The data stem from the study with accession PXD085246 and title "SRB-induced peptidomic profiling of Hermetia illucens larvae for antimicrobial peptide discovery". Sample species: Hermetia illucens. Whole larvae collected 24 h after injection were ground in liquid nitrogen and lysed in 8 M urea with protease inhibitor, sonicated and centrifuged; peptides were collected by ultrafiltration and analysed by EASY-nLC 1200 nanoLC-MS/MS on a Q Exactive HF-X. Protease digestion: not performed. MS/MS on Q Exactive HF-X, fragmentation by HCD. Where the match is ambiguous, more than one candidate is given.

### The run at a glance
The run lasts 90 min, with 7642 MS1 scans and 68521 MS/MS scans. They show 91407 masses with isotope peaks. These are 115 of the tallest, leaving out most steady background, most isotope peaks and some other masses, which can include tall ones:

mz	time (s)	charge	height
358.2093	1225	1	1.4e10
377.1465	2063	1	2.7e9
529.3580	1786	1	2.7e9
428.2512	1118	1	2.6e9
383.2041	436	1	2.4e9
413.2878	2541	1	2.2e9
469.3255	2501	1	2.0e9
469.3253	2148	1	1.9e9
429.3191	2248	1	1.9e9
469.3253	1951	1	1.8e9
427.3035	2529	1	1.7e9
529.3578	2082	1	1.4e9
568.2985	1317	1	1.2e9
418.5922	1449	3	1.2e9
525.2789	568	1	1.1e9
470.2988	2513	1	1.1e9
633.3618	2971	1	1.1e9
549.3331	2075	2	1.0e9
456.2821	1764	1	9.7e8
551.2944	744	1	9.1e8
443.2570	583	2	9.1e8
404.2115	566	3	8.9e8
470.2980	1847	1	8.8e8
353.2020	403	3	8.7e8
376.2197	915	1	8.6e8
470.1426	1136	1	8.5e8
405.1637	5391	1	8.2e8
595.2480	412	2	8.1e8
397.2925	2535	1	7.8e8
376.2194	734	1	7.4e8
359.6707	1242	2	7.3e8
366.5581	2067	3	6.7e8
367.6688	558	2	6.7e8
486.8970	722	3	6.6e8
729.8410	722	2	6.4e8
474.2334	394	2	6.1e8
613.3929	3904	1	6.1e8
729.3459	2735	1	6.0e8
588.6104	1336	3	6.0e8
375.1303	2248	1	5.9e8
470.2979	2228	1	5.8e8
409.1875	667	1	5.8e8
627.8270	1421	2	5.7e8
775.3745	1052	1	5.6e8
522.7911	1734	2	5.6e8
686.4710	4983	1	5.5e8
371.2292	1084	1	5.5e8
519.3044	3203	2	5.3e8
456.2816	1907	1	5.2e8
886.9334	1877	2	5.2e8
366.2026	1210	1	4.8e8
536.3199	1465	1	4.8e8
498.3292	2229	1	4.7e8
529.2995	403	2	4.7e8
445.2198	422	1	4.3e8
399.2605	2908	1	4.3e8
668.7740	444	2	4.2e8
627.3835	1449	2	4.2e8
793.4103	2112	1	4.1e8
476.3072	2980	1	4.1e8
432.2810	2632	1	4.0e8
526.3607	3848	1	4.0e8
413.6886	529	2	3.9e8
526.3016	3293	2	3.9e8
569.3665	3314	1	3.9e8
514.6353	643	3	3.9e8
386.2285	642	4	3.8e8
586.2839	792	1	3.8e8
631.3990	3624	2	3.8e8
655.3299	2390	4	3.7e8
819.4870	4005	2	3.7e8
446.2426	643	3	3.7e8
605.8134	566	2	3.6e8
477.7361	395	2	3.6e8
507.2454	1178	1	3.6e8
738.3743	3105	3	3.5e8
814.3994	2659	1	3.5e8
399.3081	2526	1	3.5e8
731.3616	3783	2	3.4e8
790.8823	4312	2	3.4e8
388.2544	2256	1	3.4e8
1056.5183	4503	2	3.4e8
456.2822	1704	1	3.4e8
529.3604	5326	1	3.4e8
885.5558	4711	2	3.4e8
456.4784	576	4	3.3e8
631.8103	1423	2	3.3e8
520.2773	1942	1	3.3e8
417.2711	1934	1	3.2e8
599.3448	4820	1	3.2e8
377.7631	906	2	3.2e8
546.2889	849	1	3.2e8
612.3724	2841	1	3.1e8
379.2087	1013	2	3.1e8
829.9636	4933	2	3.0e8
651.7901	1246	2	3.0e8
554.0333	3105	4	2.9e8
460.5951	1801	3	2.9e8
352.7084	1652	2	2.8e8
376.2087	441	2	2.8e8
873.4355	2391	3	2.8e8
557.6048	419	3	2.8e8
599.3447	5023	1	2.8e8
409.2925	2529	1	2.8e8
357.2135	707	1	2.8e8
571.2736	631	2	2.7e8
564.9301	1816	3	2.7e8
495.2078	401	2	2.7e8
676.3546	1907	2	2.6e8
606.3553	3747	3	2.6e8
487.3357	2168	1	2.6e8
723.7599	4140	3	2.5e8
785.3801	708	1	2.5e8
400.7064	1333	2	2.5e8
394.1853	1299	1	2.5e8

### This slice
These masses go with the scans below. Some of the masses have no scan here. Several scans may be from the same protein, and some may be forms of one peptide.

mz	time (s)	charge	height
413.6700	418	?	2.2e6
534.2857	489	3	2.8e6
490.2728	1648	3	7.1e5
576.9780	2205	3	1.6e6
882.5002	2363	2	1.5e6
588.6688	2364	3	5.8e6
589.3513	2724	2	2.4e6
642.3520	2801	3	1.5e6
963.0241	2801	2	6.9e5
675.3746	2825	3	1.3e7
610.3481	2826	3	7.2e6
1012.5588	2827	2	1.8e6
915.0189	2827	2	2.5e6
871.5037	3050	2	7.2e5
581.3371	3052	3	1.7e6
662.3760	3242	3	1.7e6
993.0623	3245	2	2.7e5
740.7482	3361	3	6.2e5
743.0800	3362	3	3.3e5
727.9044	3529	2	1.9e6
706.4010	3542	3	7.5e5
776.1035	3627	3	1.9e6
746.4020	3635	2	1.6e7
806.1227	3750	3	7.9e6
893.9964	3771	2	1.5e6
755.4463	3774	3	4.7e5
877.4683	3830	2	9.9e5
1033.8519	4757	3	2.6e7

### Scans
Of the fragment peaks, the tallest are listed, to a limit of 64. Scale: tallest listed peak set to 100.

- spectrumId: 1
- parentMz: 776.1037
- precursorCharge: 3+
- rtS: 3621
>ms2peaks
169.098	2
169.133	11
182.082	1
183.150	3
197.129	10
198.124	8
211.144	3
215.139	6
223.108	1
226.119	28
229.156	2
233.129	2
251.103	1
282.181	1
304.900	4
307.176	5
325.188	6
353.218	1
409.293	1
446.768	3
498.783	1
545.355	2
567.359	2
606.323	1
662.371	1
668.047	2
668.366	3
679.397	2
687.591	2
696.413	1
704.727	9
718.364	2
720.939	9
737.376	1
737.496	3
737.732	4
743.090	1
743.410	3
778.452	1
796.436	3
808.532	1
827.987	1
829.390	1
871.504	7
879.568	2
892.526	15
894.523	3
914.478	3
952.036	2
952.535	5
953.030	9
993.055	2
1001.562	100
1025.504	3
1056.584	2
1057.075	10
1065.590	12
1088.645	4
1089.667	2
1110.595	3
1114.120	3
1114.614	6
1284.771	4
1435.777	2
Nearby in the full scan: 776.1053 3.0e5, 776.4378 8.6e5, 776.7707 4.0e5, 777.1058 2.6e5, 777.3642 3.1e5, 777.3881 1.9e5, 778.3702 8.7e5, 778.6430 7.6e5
Marked peaks: {"1001.562": "y18++", "226.119": "internal PQ", "892.526": "y8+", "1065.590": "y19++", "169.133": "a2+", "197.129": "b2+", "1057.075": "y19-NH3++", "720.939": "y13++", "953.030": "y17++", "198.124": "internal PQ-CO", "871.504": "y16++", "215.139": "y2+", "325.188": "b3+", "1114.614": "y20++ M+1", "307.176": "b3-H2O+", "1088.645": "y10+", "1284.771": "y12+", "1114.120": "y20++", "1025.504": "b9-NH3+", "446.768": "y8++", "1056.584": "b19++", "993.055": "y18-NH3++", "567.359": "y5+", "668.047": "y18+++", "223.108": "internal YS-CO", "827.987": "y15++", "778.452": "y14++", "251.103": "internal YS"}
Peptide call: VPQPYSVDRPVPVPVERPVPV (confidence 99%)

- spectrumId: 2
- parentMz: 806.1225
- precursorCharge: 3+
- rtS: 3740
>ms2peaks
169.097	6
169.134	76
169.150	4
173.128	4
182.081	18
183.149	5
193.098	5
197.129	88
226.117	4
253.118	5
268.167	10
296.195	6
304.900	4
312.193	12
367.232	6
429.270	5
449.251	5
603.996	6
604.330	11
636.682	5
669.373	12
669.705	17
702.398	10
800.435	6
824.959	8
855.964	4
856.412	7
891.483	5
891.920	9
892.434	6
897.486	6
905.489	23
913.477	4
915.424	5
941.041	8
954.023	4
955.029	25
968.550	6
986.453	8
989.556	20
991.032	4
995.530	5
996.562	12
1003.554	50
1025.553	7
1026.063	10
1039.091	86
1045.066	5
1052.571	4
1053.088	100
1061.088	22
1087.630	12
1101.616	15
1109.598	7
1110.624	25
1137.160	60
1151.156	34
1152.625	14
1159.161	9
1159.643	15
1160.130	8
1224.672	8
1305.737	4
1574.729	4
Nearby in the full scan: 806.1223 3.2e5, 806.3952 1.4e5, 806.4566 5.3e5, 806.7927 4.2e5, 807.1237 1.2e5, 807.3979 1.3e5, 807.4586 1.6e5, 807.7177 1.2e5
Marked peaks: {"1053.088": "b19++", "197.129": "b2+", "169.134": "a2+", "1003.554": "b18++", "1151.156": "b21++", "955.029": "b17++", "1110.624": "y20++", "1061.088": "y19++", "1101.616": "b20++", "312.193": "y3+", "996.562": "b9+", "604.330": "y11-NH3++", "702.398": "y13-NH3++", "1026.063": "y18++ M+1", "268.167": "internal PVA", "1159.161": "y21++", "1224.672": "y11+", "824.959": "b15++", "1025.553": "y18++", "800.435": "b7+", "367.232": "b4+", "296.195": "b3+", "897.486": "b8+", "449.251": "b8++", "1305.737": "y12-H2O+", "1052.571": "y19-NH3++"}
Peptide call: VPVAYNRPVPVSVNRPYPVPVP (confidence 99%)

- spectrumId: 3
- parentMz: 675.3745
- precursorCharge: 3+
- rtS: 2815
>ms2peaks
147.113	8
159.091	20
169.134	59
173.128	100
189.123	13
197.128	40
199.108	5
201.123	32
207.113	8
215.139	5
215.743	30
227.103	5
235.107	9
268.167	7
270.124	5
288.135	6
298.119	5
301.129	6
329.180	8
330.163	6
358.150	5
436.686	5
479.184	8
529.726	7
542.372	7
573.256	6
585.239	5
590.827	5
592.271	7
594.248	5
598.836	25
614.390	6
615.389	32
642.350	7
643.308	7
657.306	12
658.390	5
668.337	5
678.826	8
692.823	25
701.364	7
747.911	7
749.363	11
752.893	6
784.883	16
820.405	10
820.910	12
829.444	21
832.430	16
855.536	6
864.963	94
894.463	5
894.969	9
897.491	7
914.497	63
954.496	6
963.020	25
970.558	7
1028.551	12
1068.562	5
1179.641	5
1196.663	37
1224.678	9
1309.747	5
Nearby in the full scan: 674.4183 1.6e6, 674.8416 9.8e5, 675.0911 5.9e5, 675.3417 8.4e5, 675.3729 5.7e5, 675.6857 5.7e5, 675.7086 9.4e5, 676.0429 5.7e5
Against scan 2, this peptide measures about 392.24 Da lighter. Recurring here: scan 2's b2+ and b8+. Moved by the same mass, divided by the ion's charge: scan 2's y11+ to 832.430 (y7+ here), y18++ to 829.444 (y14++ here), y19++ to 864.963 (y15++ here), y20++ to 914.497 (y16++ here), y21++ to 963.020 (y17++ here).
Marked peaks: {"864.963": "y15++", "914.497": "y16++", "169.134": "a2+", "197.128": "b2+", "963.020": "y17++", "829.444": "y14++", "832.430": "y7+", "1028.551": "y9+", "1224.678": "y11+", "268.167": "internal PVA", "642.350": "y17+++", "897.491": "b8+", "747.911": "y13++"}
Peptide call: VPVAYNRPVPVSVNRPYP (confidence 99%)
Likely interfering peptide: SLEWNAAHPDHEIPEDQLRPTLK [z=4] - y1+ 147.113, b2+ 201.123, b3+ 330.163, y7+ 855.536, y10+ 1196.663, y11+ 1309.747

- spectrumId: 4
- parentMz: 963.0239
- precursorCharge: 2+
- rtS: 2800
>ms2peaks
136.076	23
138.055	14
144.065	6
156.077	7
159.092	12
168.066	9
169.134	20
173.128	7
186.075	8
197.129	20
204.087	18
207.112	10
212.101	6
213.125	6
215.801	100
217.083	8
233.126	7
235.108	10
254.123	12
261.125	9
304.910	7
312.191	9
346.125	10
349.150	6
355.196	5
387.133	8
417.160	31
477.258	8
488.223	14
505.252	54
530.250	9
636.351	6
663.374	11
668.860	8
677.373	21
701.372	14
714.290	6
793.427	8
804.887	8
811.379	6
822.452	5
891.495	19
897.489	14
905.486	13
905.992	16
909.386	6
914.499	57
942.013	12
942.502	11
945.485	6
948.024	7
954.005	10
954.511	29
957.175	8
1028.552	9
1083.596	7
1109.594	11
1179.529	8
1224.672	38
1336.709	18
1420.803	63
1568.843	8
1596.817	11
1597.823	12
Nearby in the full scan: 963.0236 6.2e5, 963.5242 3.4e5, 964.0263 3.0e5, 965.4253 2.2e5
Against scan 2, the neutral mass is about 491.31 Da lighter. Recurring here: that scan's y3+. Shifted by that mass, divided by the ion's charge: scan 2's b9+ to 505.252 (b4+ here), b21++ to 905.486 (b16++ here).
Marked peaks: {"1420.803": "y13+", "505.252": "b4+", "1224.672": "y11+", "954.511": "prec-NH3++", "136.076": "Y immonium", "677.373": "b12++", "197.129": "y2-H2O+", "1336.709": "b12-NH3+", "905.992": "b16++ M+1", "897.489": "b8+", "701.372": "b6+", "488.223": "b4-NH3+", "905.486": "b16++", "1597.823": "b14-NH3+ M+1", "1596.817": "b14-NH3+", "207.112": "a2+", "235.108": "b2+", "312.191": "y3+", "261.125": "internal PY", "1028.552": "y9+", "477.258": "a4+", "668.860": "b12-NH3++", "1083.596": "b10+", "233.126": "internal PY-CO", "349.150": "b3+"}
Peptide call: AYNRPVPVSVNRPYPVP (confidence 99%)

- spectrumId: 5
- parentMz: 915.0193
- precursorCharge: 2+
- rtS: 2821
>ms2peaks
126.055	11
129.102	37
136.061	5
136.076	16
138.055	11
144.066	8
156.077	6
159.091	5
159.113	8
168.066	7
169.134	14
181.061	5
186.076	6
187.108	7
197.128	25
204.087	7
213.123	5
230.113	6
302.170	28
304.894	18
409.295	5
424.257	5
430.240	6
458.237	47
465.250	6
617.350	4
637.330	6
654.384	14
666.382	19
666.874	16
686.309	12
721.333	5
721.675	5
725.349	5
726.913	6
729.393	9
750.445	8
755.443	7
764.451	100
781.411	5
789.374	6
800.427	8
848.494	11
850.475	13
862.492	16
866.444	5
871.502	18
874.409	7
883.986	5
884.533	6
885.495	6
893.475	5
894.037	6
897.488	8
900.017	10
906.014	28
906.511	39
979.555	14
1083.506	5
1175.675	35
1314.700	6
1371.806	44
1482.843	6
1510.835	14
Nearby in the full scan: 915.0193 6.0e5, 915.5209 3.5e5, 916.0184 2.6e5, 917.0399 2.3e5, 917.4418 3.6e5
Marked peaks: {"764.451": "y14++", "458.237": "b4+", "1371.806": "y13+", "906.511": "prec-NH3++", "1175.675": "y11+", "302.170": "y3+", "906.014": "prec-H2O++", "197.128": "internal PV", "666.382": "b12++", "871.502": "y16++", "862.492": "b16++", "654.384": "y6+", "979.555": "y9+", "1510.835": "b14-NH3+", "169.134": "internal PV-CO", "850.475": "b8+", "159.113": "a2+", "187.108": "b2+", "637.330": "b6-NH3+", "1314.700": "b12-NH3+", "430.240": "a4+"}
Peptide call: SVDRPVPVPVERPVPVS (confidence 99%)

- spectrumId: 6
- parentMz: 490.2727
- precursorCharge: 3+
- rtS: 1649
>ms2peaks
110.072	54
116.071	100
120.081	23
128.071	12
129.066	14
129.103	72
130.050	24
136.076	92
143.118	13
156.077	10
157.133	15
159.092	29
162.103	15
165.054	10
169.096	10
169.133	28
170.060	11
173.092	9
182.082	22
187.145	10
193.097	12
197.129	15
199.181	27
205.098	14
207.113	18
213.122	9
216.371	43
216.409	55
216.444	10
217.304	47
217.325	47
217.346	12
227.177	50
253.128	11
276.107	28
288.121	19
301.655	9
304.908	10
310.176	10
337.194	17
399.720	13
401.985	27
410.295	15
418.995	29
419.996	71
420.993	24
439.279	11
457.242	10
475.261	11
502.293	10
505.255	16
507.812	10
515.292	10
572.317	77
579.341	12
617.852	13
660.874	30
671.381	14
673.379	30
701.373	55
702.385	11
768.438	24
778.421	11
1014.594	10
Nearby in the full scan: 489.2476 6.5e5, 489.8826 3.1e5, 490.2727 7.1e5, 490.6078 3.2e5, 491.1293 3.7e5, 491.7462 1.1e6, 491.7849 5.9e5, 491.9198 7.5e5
Relative to scan 4, the neutral mass is about 456.24 Da lighter. Recurring here: that scan's b4+ and b6+. Moved by the same mass: scan 4's y9+ to 572.317 (y5+ here), y11+ to 768.438 (y7+ here).
Marked peaks: {"116.071": "y1+", "136.076": "Y immonium", "572.317": "y5+", "701.373": "b6+", "673.379": "a6+", "768.438": "y7+", "207.113": "a2+", "505.255": "b4+", "671.381": "y6+", "617.852": "y11++", "399.720": "b7++", "253.128": "b4++", "301.655": "b5++"}
Peptide call: AYNRPVPVSVNRP (confidence 98%)

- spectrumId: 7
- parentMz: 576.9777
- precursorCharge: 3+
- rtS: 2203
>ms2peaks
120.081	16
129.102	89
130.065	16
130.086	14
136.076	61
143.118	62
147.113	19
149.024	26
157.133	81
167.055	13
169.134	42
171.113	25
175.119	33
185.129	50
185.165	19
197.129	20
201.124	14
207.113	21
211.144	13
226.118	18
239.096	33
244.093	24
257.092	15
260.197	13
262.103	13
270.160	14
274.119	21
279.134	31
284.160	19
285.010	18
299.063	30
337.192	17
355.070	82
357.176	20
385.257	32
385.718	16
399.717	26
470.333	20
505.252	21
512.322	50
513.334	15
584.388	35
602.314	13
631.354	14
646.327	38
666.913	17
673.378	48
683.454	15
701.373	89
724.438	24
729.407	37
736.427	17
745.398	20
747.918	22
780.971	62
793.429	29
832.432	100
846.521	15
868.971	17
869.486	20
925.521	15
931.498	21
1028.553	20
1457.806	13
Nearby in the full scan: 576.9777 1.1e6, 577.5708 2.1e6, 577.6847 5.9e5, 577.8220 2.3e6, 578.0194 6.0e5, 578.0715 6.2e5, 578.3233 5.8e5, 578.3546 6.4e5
Relative to scan 4, this peptide measures about 196.12 Da lighter. Recurring here: scan 4's b4+ and b6+. Shifted by that mass: that scan's y9+ to 832.432 (y7+ here), y11+ to 1028.553 (y9+ here).
Marked peaks: {"832.432": "y7+", "701.373": "b6+", "136.076": "Y immonium", "673.378": "a6+", "646.327": "y5+", "279.134": "y2+", "399.717": "b7++", "747.918": "y13++", "505.252": "b4+", "931.498": "y8+", "207.113": "a2+", "1028.553": "y9+", "745.398": "y6+", "284.160": "internal PVS"}
Peptide call: AYNRPVPVSVNRPYP (confidence 99%)

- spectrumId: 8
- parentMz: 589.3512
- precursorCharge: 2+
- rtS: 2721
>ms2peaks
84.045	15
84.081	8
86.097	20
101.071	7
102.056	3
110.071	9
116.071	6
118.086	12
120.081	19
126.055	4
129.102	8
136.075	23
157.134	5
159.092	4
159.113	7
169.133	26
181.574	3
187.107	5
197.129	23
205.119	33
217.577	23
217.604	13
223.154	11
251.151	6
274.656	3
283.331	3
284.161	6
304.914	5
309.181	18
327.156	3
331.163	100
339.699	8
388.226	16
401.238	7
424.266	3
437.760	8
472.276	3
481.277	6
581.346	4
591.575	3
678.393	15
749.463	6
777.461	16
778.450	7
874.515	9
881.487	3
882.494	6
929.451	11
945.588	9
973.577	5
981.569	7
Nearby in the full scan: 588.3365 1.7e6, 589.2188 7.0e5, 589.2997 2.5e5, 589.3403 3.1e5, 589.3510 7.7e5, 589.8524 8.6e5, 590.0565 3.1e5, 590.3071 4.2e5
Marked peaks: {"205.119": "y2+", "169.133": "a2+", "197.129": "b2+", "777.461": "b7+", "678.393": "b6+", "84.045": "E-H2O immonium", "118.086": "y1+", "945.588": "a9+", "874.515": "b8+", "339.699": "b6++", "437.760": "b8++", "401.238": "y4+", "981.569": "y9+", "284.161": "internal PVS", "749.463": "a7+", "882.494": "y8+", "187.107": "y2-H2O+", "973.577": "b9+", "581.346": "b5+", "102.056": "E immonium"}
Peptide call: VPVERPVPVSV (confidence 99%)

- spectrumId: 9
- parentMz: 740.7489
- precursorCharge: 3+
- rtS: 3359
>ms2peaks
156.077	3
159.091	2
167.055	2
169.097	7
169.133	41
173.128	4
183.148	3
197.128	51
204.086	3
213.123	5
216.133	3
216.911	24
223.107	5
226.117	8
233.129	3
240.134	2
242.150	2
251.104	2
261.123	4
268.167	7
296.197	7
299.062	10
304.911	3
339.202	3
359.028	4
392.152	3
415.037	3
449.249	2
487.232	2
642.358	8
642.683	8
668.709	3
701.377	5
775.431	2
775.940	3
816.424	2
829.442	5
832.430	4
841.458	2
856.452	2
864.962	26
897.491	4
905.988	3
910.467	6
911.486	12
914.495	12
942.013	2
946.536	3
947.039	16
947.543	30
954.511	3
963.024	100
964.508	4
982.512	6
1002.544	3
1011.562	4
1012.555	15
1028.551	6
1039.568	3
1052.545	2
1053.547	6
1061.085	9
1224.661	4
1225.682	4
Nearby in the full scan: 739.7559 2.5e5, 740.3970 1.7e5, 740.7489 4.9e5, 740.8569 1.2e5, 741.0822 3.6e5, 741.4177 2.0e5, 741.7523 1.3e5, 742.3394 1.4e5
Compared with scan 3, the neutral mass is about 196.12 Da heavier. Shared peaks include scan 3's b2+, y7+, y9+, y11+, y14++, y15++, y16++ and y17++.
Marked peaks: {"963.024": "y17++", "197.128": "b2+", "169.133": "a2+", "864.962": "y15++", "1012.555": "y18++", "914.495": "y16++", "1061.085": "y19++", "268.167": "internal PVA", "296.197": "b3+", "1028.551": "y9+", "829.442": "y14++", "1224.661": "y11+", "261.123": "y2-H2O+", "832.430": "y7+", "954.511": "y17-NH3++", "905.988": "y16-NH3++", "856.452": "y15-NH3++"}
Peptide call: VPVPVAYNRPVPVSVNRPYP (confidence 90%)

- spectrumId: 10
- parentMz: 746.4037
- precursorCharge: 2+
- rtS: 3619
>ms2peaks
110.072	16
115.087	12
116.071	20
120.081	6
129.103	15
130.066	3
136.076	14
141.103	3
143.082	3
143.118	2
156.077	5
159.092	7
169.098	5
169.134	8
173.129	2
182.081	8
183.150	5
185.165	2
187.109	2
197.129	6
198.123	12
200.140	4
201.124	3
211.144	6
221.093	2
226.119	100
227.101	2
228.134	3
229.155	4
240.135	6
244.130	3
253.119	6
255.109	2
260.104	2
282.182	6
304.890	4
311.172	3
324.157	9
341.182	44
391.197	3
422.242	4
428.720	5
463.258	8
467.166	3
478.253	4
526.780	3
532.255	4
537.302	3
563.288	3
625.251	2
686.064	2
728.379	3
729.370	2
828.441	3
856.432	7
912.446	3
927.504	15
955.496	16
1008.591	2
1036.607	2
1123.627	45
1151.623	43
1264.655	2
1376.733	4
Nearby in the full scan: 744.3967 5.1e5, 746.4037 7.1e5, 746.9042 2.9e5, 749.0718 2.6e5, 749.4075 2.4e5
Marked peaks: {"226.119": "y2-H2O+", "1123.627": "y10+", "341.182": "y3+", "1151.623": "b10+", "116.071": "y1+", "955.496": "b8+", "927.504": "a8+", "136.076": "Y immonium", "324.157": "y3-NH3+", "169.134": "internal PV-CO", "856.432": "b7+", "197.129": "internal PV", "428.720": "b7++", "478.253": "b8++", "200.140": "internal VQ-CO", "1376.733": "b12+", "422.242": "y4-H2O+", "532.255": "b4+", "728.379": "b6+", "244.130": "y2+", "526.780": "b9++", "228.134": "internal VQ", "828.441": "a7+", "537.302": "y5+", "255.109": "b2-NH3+", "227.101": "y2-NH3+"}
Peptide call: DRPYPVQVPVPQP (confidence 99%)

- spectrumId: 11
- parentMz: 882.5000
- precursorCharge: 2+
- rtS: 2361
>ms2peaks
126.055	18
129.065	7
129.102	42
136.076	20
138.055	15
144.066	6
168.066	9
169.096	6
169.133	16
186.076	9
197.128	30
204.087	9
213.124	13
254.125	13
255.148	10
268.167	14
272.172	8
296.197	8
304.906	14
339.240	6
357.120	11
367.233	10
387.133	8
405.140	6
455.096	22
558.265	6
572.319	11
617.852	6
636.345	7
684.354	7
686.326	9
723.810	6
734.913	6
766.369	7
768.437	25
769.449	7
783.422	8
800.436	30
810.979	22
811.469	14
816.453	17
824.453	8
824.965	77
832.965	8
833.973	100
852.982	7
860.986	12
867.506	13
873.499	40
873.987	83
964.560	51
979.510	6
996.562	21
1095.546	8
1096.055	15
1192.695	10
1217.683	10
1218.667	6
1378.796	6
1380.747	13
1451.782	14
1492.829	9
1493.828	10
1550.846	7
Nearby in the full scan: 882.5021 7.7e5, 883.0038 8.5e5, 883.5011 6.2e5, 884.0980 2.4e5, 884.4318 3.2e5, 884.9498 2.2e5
Compared with scan 3, the neutral mass is about 260.12 Da lighter. Recurring here: scan 3's b2+. Shifted by that mass, divided by the ion's charge: that scan's y7+ to 572.319 (y5+ here), y9+ to 768.437 (y7+ here), y11+ to 964.560 (y9+ here), y13++ to 617.852 (y11++ here), y15++ to 734.913 (y13++ here).
Marked peaks: {"873.987": "prec-NH3++", "824.965": "b15++", "964.560": "y9+", "873.499": "prec-H2O++", "197.128": "b2+", "800.436": "b7+", "768.437": "y7+", "996.562": "b9+", "136.076": "Y immonium", "816.453": "b15-NH3++", "169.133": "a2+", "1451.782": "y13-NH3+", "268.167": "internal PVA", "1380.747": "y12-NH3+", "867.506": "y8+", "572.319": "y5+", "367.233": "b4+", "255.148": "y2-NH3+", "1217.683": "y11-NH3+", "1192.695": "b11+", "1493.828": "b14+ M+1", "1492.829": "b14+", "832.965": "y15++", "272.172": "y2+", "783.422": "b7-NH3+", "824.453": "y15-NH3++", "296.197": "b3+", "1550.846": "y14-NH3+", "1378.796": "b13+", "617.852": "y11++", "339.240": "a4+", "734.913": "y13++"}
Peptide call: VPVAYNRPVPVSVNRP (confidence 99%)

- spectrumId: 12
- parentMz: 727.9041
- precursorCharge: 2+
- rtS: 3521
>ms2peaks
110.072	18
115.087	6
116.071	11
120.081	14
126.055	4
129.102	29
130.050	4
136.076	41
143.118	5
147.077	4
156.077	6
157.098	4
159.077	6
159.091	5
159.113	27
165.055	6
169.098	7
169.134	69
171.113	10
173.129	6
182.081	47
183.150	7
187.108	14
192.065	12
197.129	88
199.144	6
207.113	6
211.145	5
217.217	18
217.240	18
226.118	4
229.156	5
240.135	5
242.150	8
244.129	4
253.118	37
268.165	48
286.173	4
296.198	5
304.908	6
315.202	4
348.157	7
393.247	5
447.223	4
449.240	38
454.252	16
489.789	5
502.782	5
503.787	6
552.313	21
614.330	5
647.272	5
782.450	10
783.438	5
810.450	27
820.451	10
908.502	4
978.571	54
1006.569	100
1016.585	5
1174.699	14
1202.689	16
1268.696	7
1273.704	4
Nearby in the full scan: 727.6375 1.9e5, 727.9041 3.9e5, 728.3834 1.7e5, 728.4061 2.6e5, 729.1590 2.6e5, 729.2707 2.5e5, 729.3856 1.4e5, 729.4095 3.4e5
Marked peaks: {"1006.569": "b10+", "197.129": "internal PV", "169.134": "internal PV-CO", "978.571": "a10+", "268.165": "internal PVA", "182.081": "y1+", "136.076": "Y immonium", "449.240": "y4+", "253.118": "y2+", "129.102": "internal VG-CO", "810.450": "b8+", "159.113": "a2+", "552.313": "b11++", "454.252": "b9++", "1202.689": "b12+", "1174.699": "a12+", "187.108": "b2+", "171.113": "internal VA", "782.450": "a8+", "169.098": "b2-H2O+", "1268.696": "y12+", "503.787": "b10++", "614.330": "b6+", "143.118": "internal VA-CO", "296.198": "internal VPV", "393.247": "internal PVPV", "157.098": "internal VG", "244.129": "b3+", "226.118": "b3-H2O+"}
Peptide call: SVGVDRPVPVPVAY (confidence 99%)

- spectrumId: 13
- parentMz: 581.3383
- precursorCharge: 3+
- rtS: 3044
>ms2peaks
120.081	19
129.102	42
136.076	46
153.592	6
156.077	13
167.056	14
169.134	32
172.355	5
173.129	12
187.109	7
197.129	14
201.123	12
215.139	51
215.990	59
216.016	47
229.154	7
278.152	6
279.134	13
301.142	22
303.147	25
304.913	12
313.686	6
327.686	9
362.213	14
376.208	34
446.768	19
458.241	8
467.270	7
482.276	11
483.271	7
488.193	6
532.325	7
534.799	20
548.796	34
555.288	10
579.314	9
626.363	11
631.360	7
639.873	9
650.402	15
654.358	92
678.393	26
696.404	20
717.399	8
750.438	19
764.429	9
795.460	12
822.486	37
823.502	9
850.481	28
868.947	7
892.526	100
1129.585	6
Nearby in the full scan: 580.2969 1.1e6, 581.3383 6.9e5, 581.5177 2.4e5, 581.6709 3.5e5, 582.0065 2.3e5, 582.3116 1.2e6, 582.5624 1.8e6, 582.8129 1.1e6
Relative to scan 5, this peptide measures about 87.03 Da lighter. The peaks in common include that scan's b2+, b4+ and b8+. Shifted by that mass: scan 5's y3+ to 215.139 (y2+ here), y9+ to 892.526 (y8+ here).
Marked peaks: {"892.526": "y8+", "654.358": "b6+", "215.139": "y2+", "822.486": "a8+", "376.208": "b7++", "850.481": "b8+", "678.393": "y6-H2O+", "696.404": "y6+", "446.768": "y8++", "197.129": "y2-H2O+", "795.460": "y7+", "626.363": "a6+", "482.276": "internal PVER", "555.288": "b5+", "764.429": "b14++", "327.686": "b6++", "579.314": "b11-H2O++", "458.241": "b4+", "187.109": "b2+", "278.152": "b5++"}
Peptide call: SVDRPVPVPVERPVPV (confidence 99%)

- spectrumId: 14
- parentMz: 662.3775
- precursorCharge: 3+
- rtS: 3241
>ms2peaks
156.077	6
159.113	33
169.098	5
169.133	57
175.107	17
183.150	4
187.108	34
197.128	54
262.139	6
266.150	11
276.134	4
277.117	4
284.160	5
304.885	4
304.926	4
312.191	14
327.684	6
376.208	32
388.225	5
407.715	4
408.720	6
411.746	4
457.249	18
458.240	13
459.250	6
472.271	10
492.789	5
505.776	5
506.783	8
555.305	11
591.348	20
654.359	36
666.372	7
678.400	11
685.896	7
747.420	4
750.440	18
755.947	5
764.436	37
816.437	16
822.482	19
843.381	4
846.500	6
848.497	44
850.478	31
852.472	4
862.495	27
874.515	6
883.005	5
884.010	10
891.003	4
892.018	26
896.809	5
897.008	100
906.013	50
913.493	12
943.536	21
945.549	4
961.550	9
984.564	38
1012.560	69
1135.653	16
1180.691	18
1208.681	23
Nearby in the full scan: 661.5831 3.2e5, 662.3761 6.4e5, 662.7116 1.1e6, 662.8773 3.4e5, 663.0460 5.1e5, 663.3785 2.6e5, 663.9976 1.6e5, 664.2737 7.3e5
Compared with scan 5, this peptide measures about 156.09 Da heavier. Recurring here: scan 5's b2+, b4+, b8+, b12++ and b16++. Shifted by that mass: scan 5's y9+ to 1135.653 (y11+ here).
Marked peaks: {"897.008": "b17-H2O++", "169.133": "internal PV-CO", "197.128": "internal PV", "906.013": "b17++", "764.436": "b14++", "654.359": "b6+", "187.108": "b2+", "159.113": "a2+", "376.208": "b7++", "850.478": "b8+", "862.495": "b16++", "822.482": "a8+", "175.107": "y2+", "1135.653": "y11+", "458.240": "b4+", "266.150": "internal PVS-H2O", "666.372": "b12++", "262.139": "y3+", "327.684": "b6++", "755.947": "y15-NH3++", "284.160": "internal PVS", "169.098": "b2-H2O+", "891.003": "y17-H2O++"}
Peptide call: SVDRPVPVPVERPVPVSVG (confidence 99%)

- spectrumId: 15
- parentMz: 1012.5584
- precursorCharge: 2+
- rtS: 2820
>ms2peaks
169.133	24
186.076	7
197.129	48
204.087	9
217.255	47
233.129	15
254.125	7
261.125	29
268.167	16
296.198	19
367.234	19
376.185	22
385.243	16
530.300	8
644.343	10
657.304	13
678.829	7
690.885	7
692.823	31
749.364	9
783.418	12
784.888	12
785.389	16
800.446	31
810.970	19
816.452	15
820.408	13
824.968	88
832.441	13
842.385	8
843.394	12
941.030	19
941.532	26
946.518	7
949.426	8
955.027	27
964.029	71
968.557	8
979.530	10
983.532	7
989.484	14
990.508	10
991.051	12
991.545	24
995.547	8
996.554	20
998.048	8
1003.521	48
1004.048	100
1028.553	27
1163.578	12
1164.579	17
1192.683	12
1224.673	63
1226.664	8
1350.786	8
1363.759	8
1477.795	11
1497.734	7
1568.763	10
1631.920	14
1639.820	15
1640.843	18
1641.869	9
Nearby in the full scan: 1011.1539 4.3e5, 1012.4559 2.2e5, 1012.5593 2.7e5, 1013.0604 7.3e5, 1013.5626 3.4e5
Same neutral mass as scan 3, at another charge and at about the same time. Recurring here: that scan's b2+, y7+, y9+ and y11+.
Marked peaks: {"1004.048": "prec-NH3++", "824.968": "b15++", "1224.673": "y11+", "197.129": "b2+", "800.446": "b7+", "261.125": "y2-H2O+", "955.027": "b17++", "1028.553": "y9+", "169.133": "a2+", "376.185": "y3+", "996.554": "b9+", "367.234": "b4+", "296.198": "b3+", "1640.843": "y14-NH3+", "268.167": "internal PVA", "816.452": "b15-NH3++", "1631.920": "b15-NH3+", "832.441": "y7+", "783.418": "b7-NH3+", "1192.683": "b11+", "1477.795": "y13-NH3+", "979.530": "b9-NH3+", "644.343": "b6+", "1363.759": "y12-NH3+", "530.300": "b5+", "690.885": "y12++", "946.518": "b17-NH3++"}
Peptide call: VPVAYNRPVPVSVNRPYP (confidence 99%)

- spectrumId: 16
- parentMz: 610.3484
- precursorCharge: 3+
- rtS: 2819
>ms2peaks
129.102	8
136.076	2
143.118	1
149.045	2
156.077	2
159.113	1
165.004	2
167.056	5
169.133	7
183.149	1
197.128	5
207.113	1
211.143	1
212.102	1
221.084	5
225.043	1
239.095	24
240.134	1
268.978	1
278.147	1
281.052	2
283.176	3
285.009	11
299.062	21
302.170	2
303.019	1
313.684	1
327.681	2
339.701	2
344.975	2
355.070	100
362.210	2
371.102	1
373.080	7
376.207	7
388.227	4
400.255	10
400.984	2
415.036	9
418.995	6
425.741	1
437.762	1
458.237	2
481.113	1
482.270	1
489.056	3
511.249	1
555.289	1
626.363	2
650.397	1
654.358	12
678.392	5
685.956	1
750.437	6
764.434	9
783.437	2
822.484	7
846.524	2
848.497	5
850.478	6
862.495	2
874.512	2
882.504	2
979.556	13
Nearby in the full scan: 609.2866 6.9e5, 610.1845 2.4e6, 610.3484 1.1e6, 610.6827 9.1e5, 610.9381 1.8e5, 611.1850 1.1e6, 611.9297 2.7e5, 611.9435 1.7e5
Same neutral mass as scan 5, at another charge and at about the same time. Shared peaks include scan 5's b4+, b8+, b16++, y3+ and y9+.
Marked peaks: {"979.556": "y9+", "654.358": "b6+", "764.434": "b14++", "376.207": "b7++", "822.484": "a8+", "850.478": "b8+", "626.363": "a6+", "302.170": "y3+", "783.437": "y7+", "882.504": "y8+", "862.495": "b16++", "458.237": "b4+", "327.681": "b6++", "159.113": "a2+", "278.147": "b5++", "555.289": "b5+", "425.741": "b8++"}
Peptide call: SVDRPVPVPVERPVPVS (confidence 99%)

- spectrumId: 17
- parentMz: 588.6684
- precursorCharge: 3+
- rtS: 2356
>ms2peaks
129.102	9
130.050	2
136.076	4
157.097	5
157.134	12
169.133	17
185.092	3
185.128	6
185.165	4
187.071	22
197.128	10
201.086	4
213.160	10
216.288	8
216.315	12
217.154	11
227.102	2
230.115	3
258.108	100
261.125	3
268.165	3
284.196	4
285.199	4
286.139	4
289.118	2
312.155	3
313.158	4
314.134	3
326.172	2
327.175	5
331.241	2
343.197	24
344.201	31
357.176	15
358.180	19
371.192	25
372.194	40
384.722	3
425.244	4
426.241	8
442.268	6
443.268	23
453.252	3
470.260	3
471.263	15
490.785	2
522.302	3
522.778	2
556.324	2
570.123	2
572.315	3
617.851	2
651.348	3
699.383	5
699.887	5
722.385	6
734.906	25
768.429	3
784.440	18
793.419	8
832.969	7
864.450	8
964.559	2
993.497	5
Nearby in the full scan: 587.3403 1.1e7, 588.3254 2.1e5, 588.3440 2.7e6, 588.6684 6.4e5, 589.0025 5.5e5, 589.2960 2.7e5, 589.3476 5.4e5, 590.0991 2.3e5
Same neutral mass as scan 11, in a different charge state and at about the same time. The peaks in common include that scan's b2+, y5+, y9+, y11++, y13++ and y15++.
Marked peaks: {"734.906": "y13++", "784.440": "y14++", "169.133": "a2+", "197.128": "b2+", "832.969": "y15++", "699.887": "y12++ M+1", "699.383": "y12++", "136.076": "Y immonium", "572.315": "y5+", "384.722": "y7++", "617.851": "y11++", "964.559": "y9+"}
Peptide call: VPVAYNRPVPVSVNRP (confidence 99%)

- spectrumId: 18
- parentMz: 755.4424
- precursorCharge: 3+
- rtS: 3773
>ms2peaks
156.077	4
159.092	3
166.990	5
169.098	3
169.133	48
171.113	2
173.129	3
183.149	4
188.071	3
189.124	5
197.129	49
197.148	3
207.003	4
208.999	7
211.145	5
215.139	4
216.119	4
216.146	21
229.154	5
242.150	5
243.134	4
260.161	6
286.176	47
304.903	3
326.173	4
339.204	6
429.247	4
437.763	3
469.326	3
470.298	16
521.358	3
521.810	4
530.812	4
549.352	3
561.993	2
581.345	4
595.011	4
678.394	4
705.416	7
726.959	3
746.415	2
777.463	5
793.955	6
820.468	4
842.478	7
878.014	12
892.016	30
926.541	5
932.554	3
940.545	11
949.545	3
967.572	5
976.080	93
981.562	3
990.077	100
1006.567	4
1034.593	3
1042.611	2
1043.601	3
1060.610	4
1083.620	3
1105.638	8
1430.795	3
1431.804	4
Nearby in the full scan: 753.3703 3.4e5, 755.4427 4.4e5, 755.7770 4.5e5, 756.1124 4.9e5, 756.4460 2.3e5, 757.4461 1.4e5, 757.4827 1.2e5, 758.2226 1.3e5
Compared with scan 8, this peptide measures about 1086.62 Da heavier. Shared peaks include that scan's b2+, b5+, b6+, b7+ and b8++.
Marked peaks: {"990.077": "b19++", "197.129": "b2+", "169.133": "a2+", "286.176": "y3+", "892.016": "b17++", "940.545": "b18++", "1105.638": "y11+", "842.478": "b16++", "793.955": "b15++", "777.463": "b7+", "189.124": "y2+", "1431.804": "b14+ M+1", "1060.610": "b10+", "530.812": "b10++", "326.173": "internal PVE", "581.345": "b5+", "429.247": "b8-NH3++", "521.810": "b10-H2O++", "678.394": "b6+", "949.545": "y9+", "1430.795": "b14+", "437.763": "b8++", "1034.593": "y20++", "981.562": "b19-NH3++", "1043.601": "b10-NH3+", "1042.611": "b10-H2O+", "171.113": "y2-H2O+"}
Peptide call: VPVERPVPVSVGVDRPVPVPVA (confidence 99%)

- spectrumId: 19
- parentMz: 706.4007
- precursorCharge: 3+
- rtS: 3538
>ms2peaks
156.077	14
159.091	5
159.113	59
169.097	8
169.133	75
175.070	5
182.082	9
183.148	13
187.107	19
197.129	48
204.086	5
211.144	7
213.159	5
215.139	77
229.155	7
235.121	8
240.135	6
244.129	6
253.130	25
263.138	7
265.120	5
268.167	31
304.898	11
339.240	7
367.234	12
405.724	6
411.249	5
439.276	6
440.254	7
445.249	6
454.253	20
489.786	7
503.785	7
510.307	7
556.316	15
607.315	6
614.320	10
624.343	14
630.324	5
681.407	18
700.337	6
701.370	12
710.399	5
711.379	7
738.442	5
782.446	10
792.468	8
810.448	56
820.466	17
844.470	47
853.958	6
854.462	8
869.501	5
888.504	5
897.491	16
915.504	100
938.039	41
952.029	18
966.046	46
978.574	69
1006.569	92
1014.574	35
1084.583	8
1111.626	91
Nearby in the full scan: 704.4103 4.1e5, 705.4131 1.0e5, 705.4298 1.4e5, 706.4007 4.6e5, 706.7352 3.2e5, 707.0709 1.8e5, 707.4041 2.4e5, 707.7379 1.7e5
Against scan 12, the neutral mass is about 662.39 Da heavier. The peaks in common include that scan's b2+, b3+, b6+, b8+, b9++, b10+ and b10++. Moved by the same mass: scan 12's y1+ to 844.470 (y7+ here), y2+ to 915.504 (y8+ here), y4+ to 1111.626 (y10+ here).
Marked peaks: {"915.504": "y8+", "1006.569": "b10+", "1111.626": "y10+", "215.139": "y2+", "978.574": "a10+", "159.113": "a2+", "810.448": "b8+", "197.129": "y2-H2O+", "844.470": "y7+", "966.046": "y18++", "1014.574": "y9+", "268.167": "internal PVA", "454.253": "b9++", "187.107": "b2+", "952.029": "b18++", "681.407": "y6+", "556.316": "y10++", "367.234": "internal VPVA", "701.370": "internal PVAYNR", "614.320": "b6+", "782.446": "a8+", "169.097": "b2-H2O+", "711.379": "b7+", "503.785": "b10++", "244.129": "b3+", "405.724": "b8++", "445.249": "b9-H2O++"}
Peptide call: SVGVDRPVPVPVAYNRPVPV (confidence 99%)

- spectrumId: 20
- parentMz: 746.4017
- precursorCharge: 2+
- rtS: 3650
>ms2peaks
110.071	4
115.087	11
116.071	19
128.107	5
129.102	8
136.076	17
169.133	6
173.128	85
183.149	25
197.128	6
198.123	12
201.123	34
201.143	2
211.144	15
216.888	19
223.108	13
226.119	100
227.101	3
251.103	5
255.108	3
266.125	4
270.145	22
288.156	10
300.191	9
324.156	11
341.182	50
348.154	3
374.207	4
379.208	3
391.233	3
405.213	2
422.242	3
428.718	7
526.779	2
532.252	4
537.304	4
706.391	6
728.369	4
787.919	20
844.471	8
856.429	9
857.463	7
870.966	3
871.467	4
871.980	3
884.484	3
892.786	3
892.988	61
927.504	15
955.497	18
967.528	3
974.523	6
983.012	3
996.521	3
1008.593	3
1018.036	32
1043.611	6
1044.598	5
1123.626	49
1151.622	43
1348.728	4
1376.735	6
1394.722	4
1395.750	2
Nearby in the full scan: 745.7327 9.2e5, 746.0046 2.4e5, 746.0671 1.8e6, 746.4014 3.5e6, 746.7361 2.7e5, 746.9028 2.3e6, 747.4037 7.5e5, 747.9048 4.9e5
Same precursor as scan 10. The peaks in common include scan 10's b8+, b9++, b10+, b12+, y1+, y3+, y5+ and y10+.
Marked peaks: {"226.119": "y2-H2O+", "341.182": "y3+", "1123.626": "y10+", "1151.622": "b10+", "116.071": "y1+", "955.497": "b8+", "136.076": "Y immonium", "927.504": "a8+", "324.156": "y3-NH3+", "856.429": "b7+", "428.718": "b7++", "1376.735": "b12+", "532.252": "b4+", "537.304": "y5+", "728.369": "b6+", "227.101": "y2-NH3+", "255.108": "b2-NH3+", "422.242": "y4-H2O+", "526.779": "b9++"}
Peptide call: DRPYPVQVPVPQP (confidence 99%)

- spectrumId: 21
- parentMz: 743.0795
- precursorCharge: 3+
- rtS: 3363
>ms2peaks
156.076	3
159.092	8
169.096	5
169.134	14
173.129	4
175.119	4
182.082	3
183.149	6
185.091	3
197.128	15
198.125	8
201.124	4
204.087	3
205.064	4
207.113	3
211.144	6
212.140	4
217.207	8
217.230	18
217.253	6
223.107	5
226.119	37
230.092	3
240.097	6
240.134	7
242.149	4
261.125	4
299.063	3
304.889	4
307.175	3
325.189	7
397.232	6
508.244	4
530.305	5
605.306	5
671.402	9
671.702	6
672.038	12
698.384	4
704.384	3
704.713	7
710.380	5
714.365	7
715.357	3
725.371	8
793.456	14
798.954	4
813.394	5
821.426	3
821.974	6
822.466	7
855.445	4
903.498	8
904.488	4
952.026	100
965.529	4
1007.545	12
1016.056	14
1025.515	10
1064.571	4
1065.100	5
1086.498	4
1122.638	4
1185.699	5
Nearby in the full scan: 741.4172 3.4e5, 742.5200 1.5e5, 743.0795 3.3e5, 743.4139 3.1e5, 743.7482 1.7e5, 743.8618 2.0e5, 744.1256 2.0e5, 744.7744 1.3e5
Relative to scan 1, this peptide measures about 99.07 Da lighter. Recurring here: that scan's b2+ and b3+. Shifted by that mass, divided by the ion's charge: that scan's y8+ to 793.456 (y7+ here), y8++ to 397.232 (y7++ here), y12+ to 1185.699 (y11+ here), y13++ to 671.402 (y12++ here), y16++ to 821.974 (y15++ here).
Marked peaks: {"952.026": "y17++", "226.119": "internal PQ", "197.128": "b2+", "169.134": "a2+", "793.456": "y7+", "1016.056": "y18++", "1007.545": "y18-NH3++", "671.402": "y12++", "903.498": "y16++", "198.125": "internal PQ-CO", "325.189": "b3+", "821.974": "y15++", "397.232": "y7++", "1185.699": "y11+", "261.125": "internal PY", "1064.571": "y19++", "307.175": "b3-H2O+"}
Peptide call: VPQPYSVDRPVPVPVERPVP (confidence 90%)

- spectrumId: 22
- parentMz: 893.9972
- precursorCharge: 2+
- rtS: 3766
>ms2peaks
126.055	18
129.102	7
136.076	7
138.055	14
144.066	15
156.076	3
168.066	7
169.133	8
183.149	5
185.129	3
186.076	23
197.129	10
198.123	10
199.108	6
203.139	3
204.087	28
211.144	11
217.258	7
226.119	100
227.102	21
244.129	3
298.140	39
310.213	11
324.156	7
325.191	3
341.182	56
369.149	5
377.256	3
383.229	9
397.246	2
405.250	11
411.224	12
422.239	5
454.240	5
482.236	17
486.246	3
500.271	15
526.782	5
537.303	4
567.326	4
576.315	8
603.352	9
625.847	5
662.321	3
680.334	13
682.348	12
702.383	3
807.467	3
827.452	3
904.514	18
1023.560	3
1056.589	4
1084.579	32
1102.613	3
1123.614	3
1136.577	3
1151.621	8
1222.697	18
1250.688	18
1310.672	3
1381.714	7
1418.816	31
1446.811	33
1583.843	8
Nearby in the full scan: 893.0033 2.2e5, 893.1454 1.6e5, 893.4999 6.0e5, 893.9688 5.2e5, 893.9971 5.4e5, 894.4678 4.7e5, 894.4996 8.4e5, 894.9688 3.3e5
Relative to scan 10, the neutral mass is about 295.19 Da heavier. Recurring here: scan 10's y2+, y3+, y5+ and y10+. Shifted by that mass, divided by the ion's charge: scan 10's b6+ to 1023.560 (b9+ here), b7+ to 1151.621 (b10+ here), b7++ to 576.315 (b10++ here), b8+ to 1250.688 (b11+ here), b8++ to 625.847 (b11++ here).
Marked peaks: {"226.119": "y2-H2O+", "341.182": "y3+", "1446.811": "b13+", "1418.816": "a13+", "227.102": "y2-NH3+", "1222.697": "a11+", "1250.688": "b11+", "411.224": "b4+", "197.129": "b2+", "383.229": "a4+", "169.133": "a2+", "576.315": "b10++", "1151.621": "b10+", "324.156": "y3-NH3+", "136.076": "Y immonium", "454.240": "b8-NH3++", "625.847": "b11++", "422.239": "y4-H2O+", "537.303": "y5+", "567.326": "b5+", "244.129": "y2+", "1023.560": "b9+", "1123.614": "y10+"}
Peptide call: VPVDRPYPVQVPVPQP (confidence 99%)

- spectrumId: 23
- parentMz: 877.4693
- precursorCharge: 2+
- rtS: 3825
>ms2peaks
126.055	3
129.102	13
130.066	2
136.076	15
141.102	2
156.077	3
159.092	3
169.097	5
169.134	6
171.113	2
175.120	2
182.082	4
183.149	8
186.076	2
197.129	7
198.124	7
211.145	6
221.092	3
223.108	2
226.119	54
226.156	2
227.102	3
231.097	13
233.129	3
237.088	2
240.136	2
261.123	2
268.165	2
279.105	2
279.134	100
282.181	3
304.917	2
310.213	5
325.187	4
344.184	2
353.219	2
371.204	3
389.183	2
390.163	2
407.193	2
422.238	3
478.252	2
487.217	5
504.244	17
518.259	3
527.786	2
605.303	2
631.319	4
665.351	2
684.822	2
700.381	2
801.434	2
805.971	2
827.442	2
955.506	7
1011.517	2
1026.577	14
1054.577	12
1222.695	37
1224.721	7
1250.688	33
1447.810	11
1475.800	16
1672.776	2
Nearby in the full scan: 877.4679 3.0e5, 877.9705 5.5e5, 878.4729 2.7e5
Marked peaks: {"279.134": "y2+", "226.119": "internal PQ", "1222.695": "a11+", "1250.688": "b11+", "504.244": "y4+", "1475.800": "b13+", "136.076": "Y immonium", "1026.577": "a9+", "1054.577": "b9+", "1447.810": "a13+", "955.506": "b8+", "198.124": "internal PQ-CO", "197.129": "internal PV", "169.134": "internal PV-CO", "487.217": "y4-NH3+", "182.082": "y1+", "631.319": "b5+", "325.187": "internal PVQ", "422.238": "internal PVPQ", "371.204": "b3+", "390.163": "y3-NH3+", "389.183": "y3-H2O+", "827.442": "b7+", "261.123": "y2-H2O+", "478.252": "b8++", "527.786": "b9++", "407.193": "y3+"}
Peptide call: VDRPYPVQVPVPQPY (confidence 99%)

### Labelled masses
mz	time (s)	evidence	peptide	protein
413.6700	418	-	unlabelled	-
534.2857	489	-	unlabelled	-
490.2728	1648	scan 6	AYNRPVPVSVNRP	Uncharacterized protein (A0A7R8URU7)
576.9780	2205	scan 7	AYNRPVPVSVNRPYP	Uncharacterized protein (A0A7R8URU7)
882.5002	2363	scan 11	VPVAYNRPVPVSVNRP	Uncharacterized protein (A0A7R8URU7)
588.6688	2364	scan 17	VPVAYNRPVPVSVNRP	Uncharacterized protein (A0A7R8URU7)
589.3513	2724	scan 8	VPVERPVPVSV	Uncharacterized protein (A0A7R8URU7)
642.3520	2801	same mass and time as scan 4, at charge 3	AYNRPVPVSVNRPYPVP	Uncharacterized protein (A0A7R8URU7)
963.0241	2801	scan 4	AYNRPVPVSVNRPYPVP	Uncharacterized protein (A0A7R8URU7)
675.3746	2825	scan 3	VPVAYNRPVPVSVNRPYP	Uncharacterized protein (A0A7R8URU7)
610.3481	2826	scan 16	SVDRPVPVPVERPVPVS	Uncharacterized protein (A0A7R8URU7)
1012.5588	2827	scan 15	VPVAYNRPVPVSVNRPYP	Uncharacterized protein (A0A7R8URU7)
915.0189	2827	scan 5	SVDRPVPVPVERPVPVS	Uncharacterized protein (A0A7R8URU7)
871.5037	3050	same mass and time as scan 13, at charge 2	SVDRPVPVPVERPVPV	Uncharacterized protein (A0A7R8URU7)
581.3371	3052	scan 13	SVDRPVPVPVERPVPV	Uncharacterized protein (A0A7R8URU7)
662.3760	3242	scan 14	SVDRPVPVPVERPVPVSVG	Uncharacterized protein (A0A7R8URU7)
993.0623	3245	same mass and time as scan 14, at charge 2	SVDRPVPVPVERPVPVSVG	Uncharacterized protein (A0A7R8URU7)
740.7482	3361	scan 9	VPVPVAYNRPVPVSVNRPYP	Uncharacterized protein (A0A7R8URU7)
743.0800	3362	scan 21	VPQPYSVDRPVPVPVERPVP	Uncharacterized protein (A0A7R8URU7)
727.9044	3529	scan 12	SVGVDRPVPVPVAY	Uncharacterized protein (A0A7R8URU7)
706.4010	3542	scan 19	SVGVDRPVPVPVAYNRPVPV	Uncharacterized protein (A0A7R8URU7)
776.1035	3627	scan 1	VPQPYSVDRPVPVPVERPVPV	Uncharacterized protein (A0A7R8URU7)
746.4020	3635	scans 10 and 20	DRPYPVQVPVPQP	Uncharacterized protein (A0A7R8URU7)
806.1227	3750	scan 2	VPVAYNRPVPVSVNRPYPVPVP	Uncharacterized protein (A0A7R8URU7)
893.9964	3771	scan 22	VPVDRPYPVQVPVPQP	Uncharacterized protein (A0A7R8URU7)
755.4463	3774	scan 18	VPVERPVPVSVGVDRPVPVPVA	Uncharacterized protein (A0A7R8URU7)
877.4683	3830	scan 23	VDRPYPVQVPVPQPY	Uncharacterized protein (A0A7R8URU7)
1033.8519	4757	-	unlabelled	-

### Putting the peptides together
- Scans 1, 2, 3, 4, 5, 6, 7, 8, 9, 10, 11, 12, 13, 14, 15, 16, 17, 18, 19, 20, 21, 22 and 23: 19 peptides of Uncharacterized protein (HERILL_LOCUS8684, A0A7R8URU7). These scans cover residues 333-396 of its 577 residues.